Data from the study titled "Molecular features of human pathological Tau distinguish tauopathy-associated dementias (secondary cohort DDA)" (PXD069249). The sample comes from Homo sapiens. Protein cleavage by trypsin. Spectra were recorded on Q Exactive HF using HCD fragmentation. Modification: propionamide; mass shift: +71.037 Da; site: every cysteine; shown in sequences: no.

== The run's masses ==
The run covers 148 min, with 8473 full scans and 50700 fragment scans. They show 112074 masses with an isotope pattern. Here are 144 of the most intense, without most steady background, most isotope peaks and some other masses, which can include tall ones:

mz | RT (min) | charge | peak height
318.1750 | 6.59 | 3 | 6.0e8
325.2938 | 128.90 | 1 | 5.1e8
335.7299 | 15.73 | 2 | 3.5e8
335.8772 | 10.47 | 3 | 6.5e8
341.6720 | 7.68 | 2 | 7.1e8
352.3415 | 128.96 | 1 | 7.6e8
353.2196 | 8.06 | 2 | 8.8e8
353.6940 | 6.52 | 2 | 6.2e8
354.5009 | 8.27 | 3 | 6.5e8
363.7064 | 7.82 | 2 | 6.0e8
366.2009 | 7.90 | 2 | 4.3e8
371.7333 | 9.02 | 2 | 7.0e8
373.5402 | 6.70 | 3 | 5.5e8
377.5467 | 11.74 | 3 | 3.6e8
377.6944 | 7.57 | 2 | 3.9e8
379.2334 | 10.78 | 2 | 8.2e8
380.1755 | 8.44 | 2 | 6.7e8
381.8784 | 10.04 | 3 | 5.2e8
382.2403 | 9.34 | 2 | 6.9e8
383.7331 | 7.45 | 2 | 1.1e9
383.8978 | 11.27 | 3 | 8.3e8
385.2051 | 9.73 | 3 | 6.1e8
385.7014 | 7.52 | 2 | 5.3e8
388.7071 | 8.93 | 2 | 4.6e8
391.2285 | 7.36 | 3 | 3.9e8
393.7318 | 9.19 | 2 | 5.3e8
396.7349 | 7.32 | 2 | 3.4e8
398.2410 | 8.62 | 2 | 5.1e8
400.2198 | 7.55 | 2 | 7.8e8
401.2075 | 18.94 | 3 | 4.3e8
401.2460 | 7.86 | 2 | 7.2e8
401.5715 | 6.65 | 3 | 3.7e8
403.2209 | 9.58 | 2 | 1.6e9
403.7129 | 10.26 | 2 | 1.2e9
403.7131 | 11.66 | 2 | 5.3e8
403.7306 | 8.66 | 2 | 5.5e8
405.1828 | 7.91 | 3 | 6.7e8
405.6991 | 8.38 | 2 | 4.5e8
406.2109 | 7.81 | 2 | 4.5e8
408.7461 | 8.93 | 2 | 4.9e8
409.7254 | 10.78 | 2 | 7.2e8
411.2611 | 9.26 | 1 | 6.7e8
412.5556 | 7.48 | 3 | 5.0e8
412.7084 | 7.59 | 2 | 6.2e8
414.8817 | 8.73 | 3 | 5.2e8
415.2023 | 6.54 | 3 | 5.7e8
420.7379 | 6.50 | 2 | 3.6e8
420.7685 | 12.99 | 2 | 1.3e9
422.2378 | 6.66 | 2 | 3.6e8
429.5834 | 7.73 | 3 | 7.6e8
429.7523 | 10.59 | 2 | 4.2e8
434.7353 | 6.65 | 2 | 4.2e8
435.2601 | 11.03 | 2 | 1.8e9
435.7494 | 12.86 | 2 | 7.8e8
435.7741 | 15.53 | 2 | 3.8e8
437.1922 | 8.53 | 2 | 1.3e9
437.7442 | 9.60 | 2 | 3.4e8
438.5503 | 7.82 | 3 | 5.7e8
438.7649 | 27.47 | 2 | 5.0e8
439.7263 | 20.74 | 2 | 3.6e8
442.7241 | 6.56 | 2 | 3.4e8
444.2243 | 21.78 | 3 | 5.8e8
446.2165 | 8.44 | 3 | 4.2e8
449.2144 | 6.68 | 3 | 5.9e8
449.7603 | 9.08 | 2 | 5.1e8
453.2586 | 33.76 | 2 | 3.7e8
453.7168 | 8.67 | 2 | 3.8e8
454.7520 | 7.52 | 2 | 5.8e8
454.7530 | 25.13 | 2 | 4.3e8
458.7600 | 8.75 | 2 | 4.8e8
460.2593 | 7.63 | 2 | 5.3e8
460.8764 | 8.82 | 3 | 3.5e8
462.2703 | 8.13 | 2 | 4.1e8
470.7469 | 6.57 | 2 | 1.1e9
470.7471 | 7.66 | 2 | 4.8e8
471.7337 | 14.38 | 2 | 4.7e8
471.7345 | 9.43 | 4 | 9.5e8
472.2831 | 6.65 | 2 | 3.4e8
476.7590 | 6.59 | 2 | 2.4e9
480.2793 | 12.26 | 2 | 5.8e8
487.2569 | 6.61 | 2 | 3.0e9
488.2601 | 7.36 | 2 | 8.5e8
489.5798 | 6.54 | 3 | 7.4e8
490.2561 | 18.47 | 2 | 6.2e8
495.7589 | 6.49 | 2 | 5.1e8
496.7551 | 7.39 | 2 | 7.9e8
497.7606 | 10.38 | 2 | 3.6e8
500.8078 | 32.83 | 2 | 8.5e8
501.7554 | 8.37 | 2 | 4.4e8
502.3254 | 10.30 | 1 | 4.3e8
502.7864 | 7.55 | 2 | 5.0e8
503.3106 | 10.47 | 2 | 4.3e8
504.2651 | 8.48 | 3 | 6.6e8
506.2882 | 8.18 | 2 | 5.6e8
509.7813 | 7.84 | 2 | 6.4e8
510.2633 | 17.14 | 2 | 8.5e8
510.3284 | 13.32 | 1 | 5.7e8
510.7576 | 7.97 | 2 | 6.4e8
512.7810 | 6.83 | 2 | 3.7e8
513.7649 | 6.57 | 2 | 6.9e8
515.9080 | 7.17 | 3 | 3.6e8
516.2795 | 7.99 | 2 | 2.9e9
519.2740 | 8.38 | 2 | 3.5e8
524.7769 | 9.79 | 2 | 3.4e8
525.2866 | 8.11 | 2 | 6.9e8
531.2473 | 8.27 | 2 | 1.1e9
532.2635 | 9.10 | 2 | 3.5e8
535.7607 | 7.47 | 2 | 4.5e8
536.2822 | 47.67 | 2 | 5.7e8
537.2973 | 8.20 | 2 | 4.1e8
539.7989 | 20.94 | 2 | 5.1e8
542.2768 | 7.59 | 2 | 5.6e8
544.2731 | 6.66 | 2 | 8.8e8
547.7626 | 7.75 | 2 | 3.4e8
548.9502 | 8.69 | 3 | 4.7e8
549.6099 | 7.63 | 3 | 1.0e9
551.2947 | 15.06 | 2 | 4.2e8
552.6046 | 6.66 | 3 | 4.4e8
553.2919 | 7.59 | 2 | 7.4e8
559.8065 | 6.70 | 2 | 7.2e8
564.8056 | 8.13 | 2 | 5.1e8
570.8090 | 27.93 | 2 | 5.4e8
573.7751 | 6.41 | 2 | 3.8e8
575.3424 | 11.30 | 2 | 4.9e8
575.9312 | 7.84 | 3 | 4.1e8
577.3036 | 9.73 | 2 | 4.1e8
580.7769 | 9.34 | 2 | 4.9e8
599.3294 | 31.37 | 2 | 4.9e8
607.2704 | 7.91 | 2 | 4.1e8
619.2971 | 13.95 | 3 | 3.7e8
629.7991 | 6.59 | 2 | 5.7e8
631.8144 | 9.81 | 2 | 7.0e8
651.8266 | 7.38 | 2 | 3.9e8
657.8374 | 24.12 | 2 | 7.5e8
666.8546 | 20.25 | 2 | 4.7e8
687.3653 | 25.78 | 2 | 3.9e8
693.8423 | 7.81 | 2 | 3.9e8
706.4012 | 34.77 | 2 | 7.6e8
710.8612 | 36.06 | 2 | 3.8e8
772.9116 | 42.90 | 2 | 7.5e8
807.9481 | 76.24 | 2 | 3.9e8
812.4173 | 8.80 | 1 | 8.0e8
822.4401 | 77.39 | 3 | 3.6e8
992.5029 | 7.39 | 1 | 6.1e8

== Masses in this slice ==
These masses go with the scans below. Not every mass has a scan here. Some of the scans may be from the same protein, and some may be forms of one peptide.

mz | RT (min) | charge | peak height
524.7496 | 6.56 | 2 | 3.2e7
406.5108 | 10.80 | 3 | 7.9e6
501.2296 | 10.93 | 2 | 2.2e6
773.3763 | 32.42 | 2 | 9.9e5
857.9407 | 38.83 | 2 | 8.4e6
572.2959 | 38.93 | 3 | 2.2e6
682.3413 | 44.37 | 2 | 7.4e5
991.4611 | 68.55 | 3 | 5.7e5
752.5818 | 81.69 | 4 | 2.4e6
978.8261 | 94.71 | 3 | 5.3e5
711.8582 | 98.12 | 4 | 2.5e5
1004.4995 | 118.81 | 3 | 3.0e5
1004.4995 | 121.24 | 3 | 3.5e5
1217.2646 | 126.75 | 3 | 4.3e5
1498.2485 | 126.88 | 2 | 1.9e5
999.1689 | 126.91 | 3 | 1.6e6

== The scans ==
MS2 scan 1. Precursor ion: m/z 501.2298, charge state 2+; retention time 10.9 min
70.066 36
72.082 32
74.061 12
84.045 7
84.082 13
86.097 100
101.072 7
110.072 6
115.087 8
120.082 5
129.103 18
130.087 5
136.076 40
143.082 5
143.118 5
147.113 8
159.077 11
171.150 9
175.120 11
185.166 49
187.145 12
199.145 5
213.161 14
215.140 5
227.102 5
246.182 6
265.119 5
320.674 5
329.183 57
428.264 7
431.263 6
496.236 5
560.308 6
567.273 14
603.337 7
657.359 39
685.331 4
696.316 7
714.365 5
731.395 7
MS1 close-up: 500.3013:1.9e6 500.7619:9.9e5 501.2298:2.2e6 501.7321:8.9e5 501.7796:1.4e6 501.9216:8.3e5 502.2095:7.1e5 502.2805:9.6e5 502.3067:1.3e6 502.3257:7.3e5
Candidate peptides: {"AAYEAFCR": 0.99}
Ions assigned: imm(E-H2O) 84.045, a2 115.087, imm(F) 120.082, imm(Y) 136.076, b2 143.082, y1 175.120, y3 496.236, y4 567.273, y5 696.316

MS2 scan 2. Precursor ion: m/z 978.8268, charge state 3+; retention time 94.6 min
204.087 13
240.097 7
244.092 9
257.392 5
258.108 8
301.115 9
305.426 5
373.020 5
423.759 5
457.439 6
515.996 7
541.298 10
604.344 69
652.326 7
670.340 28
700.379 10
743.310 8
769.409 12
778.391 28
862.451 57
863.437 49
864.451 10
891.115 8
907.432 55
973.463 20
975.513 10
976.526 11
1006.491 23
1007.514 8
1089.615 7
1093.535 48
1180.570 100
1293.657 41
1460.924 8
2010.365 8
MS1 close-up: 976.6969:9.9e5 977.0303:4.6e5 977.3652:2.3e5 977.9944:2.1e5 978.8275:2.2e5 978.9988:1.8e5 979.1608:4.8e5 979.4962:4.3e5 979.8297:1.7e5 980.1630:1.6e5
Candidate peptides: {"VAEQLEVGM[Oxidation]VGVNEGLISSVECPFGGVK": 0.90}
Ions assigned: int(EQ-H2O) 240.097, int(NE) 244.092, int(EQ) 258.108, int(NEG) 301.115, b5 541.298, y6 604.344, b6-H2O 652.326, b6 670.340, b7 769.409, y7 778.391, y8 907.432, b9 973.463, y9 1006.491, y10 1093.535, y11 1180.570, y12 1293.657

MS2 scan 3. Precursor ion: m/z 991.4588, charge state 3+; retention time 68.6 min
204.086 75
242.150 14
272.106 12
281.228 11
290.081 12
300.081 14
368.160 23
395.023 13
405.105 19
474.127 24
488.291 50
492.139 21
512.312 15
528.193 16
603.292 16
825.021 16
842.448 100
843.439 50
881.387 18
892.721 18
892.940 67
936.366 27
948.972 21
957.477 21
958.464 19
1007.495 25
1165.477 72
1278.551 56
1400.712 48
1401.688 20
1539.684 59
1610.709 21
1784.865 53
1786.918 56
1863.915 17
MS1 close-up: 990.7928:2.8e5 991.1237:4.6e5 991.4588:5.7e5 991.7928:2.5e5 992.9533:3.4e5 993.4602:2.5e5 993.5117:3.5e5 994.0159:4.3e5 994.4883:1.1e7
Candidate peptides: {"CDDSVGYFVEPCIVESKDPQEPIMK as its M+2 isotope": 0.90}
Ions assigned: b2 290.081, int(GYF) 368.160, b3 405.105, b4-H2O 474.127, y4 488.291, b4 492.139, y7 842.448, y15++ 892.940, y16-NH3++ 948.972, y8 957.477, y12 1400.712, y15 1784.865

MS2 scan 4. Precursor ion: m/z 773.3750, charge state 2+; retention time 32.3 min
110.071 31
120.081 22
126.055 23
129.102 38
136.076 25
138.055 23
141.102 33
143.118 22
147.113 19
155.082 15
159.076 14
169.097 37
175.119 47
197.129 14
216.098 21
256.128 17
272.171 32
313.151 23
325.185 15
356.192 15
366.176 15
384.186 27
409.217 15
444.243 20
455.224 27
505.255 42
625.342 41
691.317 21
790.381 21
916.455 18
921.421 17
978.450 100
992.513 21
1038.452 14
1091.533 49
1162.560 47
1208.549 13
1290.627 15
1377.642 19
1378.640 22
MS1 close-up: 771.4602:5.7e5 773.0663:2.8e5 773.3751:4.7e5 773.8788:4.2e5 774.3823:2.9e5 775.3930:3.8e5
Candidate peptides: {"PASGAALGMVADCGVR": 0.99}
Ions assigned: a2 141.102, int(AS) 159.076, b2 169.097, y1 175.119, int(ASG) 216.098, b3 256.128, b4 313.151, a5 356.192, b5-H2O 366.176, b5 384.186, b6 455.224, y4 505.255, y6 691.317, y7 790.381, y8 921.421, y9 978.450, y10 1091.533, y11 1162.560, y13 1290.627, y14 1377.642, y14 isotope 1378.640

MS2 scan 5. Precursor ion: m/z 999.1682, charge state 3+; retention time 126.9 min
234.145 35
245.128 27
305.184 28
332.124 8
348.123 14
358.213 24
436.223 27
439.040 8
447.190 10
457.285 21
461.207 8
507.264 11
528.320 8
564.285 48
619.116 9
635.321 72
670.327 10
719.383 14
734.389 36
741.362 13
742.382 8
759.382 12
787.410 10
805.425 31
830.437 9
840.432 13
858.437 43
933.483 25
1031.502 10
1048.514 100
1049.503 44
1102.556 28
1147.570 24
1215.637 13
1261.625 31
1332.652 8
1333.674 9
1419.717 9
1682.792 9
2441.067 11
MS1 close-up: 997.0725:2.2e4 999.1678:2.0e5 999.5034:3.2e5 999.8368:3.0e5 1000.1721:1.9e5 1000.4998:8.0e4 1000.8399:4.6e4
Candidate peptides: {"VSMELGGLAPFIVFDSANVDQAVAGAMASK": 0.99}
Ions assigned: y2 234.145, y5-H2O++ 245.128, y3 305.184, int(SME) 348.123, int(PFI) 358.213, y4 436.223, b4 447.190, int(PFIV) 457.285, int(SMEL) 461.207, y5 507.264, y6 564.285, y7 635.321, y8 734.389, b8 787.410, y9 805.425, b9-H2O 840.432, b9 858.437, y10 933.483, y11-NH3 1031.502, y11 1048.514, b11 1102.556, y12 1147.570, b12 1215.637, y13 1261.625, y14 1332.652, y15 1419.717

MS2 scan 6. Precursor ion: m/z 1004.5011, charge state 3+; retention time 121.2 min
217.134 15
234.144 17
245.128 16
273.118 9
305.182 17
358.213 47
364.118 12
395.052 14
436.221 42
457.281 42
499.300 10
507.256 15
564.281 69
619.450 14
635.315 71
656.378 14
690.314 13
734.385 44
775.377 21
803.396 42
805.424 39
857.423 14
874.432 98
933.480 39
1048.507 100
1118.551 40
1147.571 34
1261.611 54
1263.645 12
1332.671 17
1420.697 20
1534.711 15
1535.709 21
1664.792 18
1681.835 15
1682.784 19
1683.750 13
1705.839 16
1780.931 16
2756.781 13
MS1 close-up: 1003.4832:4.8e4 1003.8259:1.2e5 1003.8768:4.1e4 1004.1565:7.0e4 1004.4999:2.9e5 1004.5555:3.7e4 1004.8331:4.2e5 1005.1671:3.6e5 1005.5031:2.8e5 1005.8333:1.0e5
Relative to scan 5, this peptide measures about 16.00 Da heavier. Recurring here: scan 5's y6, y7, y8, y9, y10, y11, y12 and y13. Moved by the same mass: scan 5's b8 to 803.396, b9 to 874.432, b11 to 1118.551.
Candidate peptides: {"VSM[Oxidation]ELGGLAPFIVFDSANVDQAVAGAMASK": 0.99}
Ions assigned: y2 234.144, y5-H2O++ 245.128, int(SAN) 273.118, y3 305.182, int(PFI) 358.213, int(SM[Oxidation]E) 364.118, y4 436.221, int(PFIV) 457.281, y5 507.256, y6 564.281, y7 635.315, b7 690.314, y8 734.385, b8 803.396, y9 805.424, b9 874.432, y10 933.480, y11 1048.507, b11 1118.551, y12 1147.571, y13 1261.611, y16 1534.711, y16 isotope 1535.709

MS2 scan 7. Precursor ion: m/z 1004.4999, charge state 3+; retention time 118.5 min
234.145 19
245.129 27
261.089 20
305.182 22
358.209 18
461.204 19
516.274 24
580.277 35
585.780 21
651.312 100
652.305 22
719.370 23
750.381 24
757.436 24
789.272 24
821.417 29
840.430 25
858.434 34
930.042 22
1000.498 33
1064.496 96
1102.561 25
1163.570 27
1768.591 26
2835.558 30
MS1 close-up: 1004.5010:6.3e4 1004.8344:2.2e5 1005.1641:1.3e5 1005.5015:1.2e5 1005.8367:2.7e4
Relative to scan 5, the neutral mass is about 16.00 Da heavier. The peaks in common include scan 5's b9, b11, y2 and y3. Shifted by that mass: scan 5's y6 to 580.277, y7 to 651.312, y8 to 750.381, y9 to 821.417, y11 to 1064.496.
Candidate peptides: {"VSMELGGLAPFIVFDSANVDQAVAGAM[Oxidation]ASK": 0.90}
Ions assigned: y2 234.145, int(PF) 245.129, int(ME) 261.089, y3 305.182, int(PFI) 358.209, int(SMEL) 461.204, y6-CH4SO 516.274, y6 580.277, y7 651.312, int(PFIVFD) 719.370, y8 750.381, y9 821.417, b9-H2O 840.430, b9 858.434, y11-CH4SO 1000.498, y11 1064.496, b11 1102.561, y12 1163.570

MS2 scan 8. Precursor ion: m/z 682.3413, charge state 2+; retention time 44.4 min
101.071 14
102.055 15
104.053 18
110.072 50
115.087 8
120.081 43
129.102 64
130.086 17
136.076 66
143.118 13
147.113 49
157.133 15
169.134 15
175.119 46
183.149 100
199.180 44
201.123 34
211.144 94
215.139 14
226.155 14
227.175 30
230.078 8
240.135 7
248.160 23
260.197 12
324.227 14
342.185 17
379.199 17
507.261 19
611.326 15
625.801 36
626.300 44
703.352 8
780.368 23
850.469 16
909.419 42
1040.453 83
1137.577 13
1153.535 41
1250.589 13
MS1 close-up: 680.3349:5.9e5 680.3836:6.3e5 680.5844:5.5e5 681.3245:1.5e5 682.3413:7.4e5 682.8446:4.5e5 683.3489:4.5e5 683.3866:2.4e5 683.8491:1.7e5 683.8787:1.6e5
Candidate peptides: {"LPLMECVQMTK": 0.99}
Ions assigned: imm(Q) 101.071, imm(E) 102.055, imm(M) 104.053, y1-H2O 129.102, y1-NH3 130.086, y1 147.113, a2 183.149, b2 211.144, y2 248.160, b3 324.227, int(PLM) 342.185, y3 379.199, y4 507.261, y10++ 625.801, y10++ isotope 626.300, y6 780.368, y7 909.419, y8 1040.453, y9 1153.535, y10 1250.589

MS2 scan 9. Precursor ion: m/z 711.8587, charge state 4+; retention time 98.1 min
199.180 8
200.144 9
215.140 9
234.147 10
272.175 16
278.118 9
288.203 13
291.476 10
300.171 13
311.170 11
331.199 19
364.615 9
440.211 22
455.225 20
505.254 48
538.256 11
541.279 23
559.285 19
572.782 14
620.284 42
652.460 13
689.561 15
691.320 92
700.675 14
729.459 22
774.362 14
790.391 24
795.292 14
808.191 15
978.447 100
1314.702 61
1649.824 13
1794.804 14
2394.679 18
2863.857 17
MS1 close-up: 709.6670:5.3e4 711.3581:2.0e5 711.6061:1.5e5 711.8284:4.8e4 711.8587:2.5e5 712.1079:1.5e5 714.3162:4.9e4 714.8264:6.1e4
Candidate peptides: {"WLPAAATFPVQDPASGAALGMVADCGVR as its M+2 isotope": 0.60}
Ions assigned: a2 272.175, b2 300.171, int(PAAA) 311.170, int(PVQD) 440.211, int(PASGAA) 455.225, y4 505.254, int(PAAATF) 559.285, y11-H2O++ 572.782, y5 620.284, y6 691.320, y7 790.391, y9 978.447

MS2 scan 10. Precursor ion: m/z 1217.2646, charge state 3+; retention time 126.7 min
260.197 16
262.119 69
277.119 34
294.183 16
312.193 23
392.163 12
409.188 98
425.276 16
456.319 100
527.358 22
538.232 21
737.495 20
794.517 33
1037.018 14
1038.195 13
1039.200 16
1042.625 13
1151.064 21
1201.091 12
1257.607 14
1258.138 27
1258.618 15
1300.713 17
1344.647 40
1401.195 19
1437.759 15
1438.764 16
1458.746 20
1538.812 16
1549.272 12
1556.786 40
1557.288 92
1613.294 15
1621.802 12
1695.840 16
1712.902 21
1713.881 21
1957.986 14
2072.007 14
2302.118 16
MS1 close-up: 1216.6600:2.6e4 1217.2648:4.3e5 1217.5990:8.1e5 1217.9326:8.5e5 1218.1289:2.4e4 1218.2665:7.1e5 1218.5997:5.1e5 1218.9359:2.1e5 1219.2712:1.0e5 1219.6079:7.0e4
Candidate peptides: {"NFFEPTLLCNVTQDMLCTHEETFGPLAPVIK": 0.99}
Ions assigned: y2 260.197, b2 262.119, int(FE) 277.119, int(PTL-H2O) 294.183, int(PTL) 312.193, b3-NH3 392.163, b3 409.188, int(PTLL) 425.276, y4 456.319, y5 527.358, b4 538.232, y7 737.495, y8 794.517, y10 1042.625, y20++ 1151.064, y22++ 1257.607, y12 1300.713, y23++ 1344.647, y24++ 1401.195, y13 1437.759, y13 isotope 1438.764, y14 1538.812, y27++ 1556.786, y27++ isotope 1557.288, y15-NH3 1695.840, y15 1712.902, y18 2072.007

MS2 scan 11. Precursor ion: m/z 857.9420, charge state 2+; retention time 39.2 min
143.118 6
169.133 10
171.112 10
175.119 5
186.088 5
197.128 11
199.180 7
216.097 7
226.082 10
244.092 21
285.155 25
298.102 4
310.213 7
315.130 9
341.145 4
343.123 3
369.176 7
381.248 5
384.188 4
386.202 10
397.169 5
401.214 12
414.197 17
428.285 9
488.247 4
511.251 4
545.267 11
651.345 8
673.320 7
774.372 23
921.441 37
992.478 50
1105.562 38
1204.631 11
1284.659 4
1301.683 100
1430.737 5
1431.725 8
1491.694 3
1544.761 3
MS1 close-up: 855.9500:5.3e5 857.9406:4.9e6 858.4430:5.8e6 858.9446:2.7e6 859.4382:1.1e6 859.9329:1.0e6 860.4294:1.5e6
Candidate peptides: {"VANEPVLAFTQGSPER": 0.99}
Ions assigned: a2 143.118, int(PV-CO) 169.133, b2 171.112, y1 175.119, int(AN) 186.088, int(PV) 197.128, int(NE-CO) 216.097, int(NE-H2O) 226.082, int(NE) 244.092, b3 285.155, int(PVL) 310.213, int(ANE) 315.130, int(NEP) 341.145, int(PVLA) 381.248, y3-NH3 384.188, a4 386.202, b4-NH3 397.169, y3 401.214, b4 414.197, y4 488.247, b5 511.251, y5 545.267, y12++ 651.345, y6 673.320, y7 774.372, y8 921.441, y9 992.478, y10 1105.562, y11 1204.631, y12-NH3 1284.659, y12 1301.683, y13 1430.737, y14 1544.761

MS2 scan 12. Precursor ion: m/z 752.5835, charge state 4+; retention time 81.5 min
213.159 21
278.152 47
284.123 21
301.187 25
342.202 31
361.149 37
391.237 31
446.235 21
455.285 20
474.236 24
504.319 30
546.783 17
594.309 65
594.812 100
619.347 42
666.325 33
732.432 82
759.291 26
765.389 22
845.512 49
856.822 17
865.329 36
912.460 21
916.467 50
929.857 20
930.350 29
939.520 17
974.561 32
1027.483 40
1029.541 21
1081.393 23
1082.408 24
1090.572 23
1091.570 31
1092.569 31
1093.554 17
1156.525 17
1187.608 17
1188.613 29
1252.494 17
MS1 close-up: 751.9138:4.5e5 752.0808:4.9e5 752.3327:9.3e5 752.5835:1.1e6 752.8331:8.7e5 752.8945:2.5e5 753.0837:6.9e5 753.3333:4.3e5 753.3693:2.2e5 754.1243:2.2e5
Candidate peptides: unassigned

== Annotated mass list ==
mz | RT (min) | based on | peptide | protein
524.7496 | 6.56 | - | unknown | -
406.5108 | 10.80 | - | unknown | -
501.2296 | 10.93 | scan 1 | AAYEAFCR | ALDH5A1
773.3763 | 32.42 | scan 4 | PASGAALGMVADCGVR | ALDH5A1
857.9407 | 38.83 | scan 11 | VANEPVLAFTQGSPER | ALDH4A1
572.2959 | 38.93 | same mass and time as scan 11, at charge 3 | VANEPVLAFTQGSPER | ALDH4A1
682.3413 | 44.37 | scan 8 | LPLMECVQMTK | PFKL
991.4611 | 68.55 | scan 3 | CDDSVGYFVEPCIVESKDPQEPIMK as its M+2 isotope | ALDH4A1
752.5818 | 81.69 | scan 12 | unknown | -
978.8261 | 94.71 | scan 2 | VAEQLEVGM[Oxidation]VGVNEGLISSVECPFGGVK | ALDH5A1
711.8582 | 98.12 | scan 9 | WLPAAATFPVQDPASGAALGMVADCGVR as its M+2 isotope (uncertain) | ALDH5A1, if the peptide is right
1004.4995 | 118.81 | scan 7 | VSMELGGLAPFIVFDSANVDQAVAGAM[Oxidation]ASK | ALDH5A1
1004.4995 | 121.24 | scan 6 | VSM[Oxidation]ELGGLAPFIVFDSANVDQAVAGAMASK | ALDH5A1
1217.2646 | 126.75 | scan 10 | NFFEPTLLCNVTQDMLCTHEETFGPLAPVIK | ALDH5A1
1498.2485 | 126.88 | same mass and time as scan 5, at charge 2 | VSMELGGLAPFIVFDSANVDQAVAGAMASK | ALDH5A1
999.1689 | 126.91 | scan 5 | VSMELGGLAPFIVFDSANVDQAVAGAMASK | ALDH5A1

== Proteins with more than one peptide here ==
- Scans 1, 2, 4, 5, 6, 7 and 10: 5 peptides of Succinate-semialdehyde dehydrogenase, mitochondrial (ALDH5A1, P51649). These scans cover residues 81-96, 104-111, 303-332, 418-448 and 481-508 of its 535 residues. Scan 9 may belong here too.
- Scans 3 and 11: 2 peptides of Delta-1-pyrroline-5-carboxylate dehydrogenase, mitochondrial (ALDH4A1, P30038). These scans cover residues 32-47 and 421-445 of its 563 residues.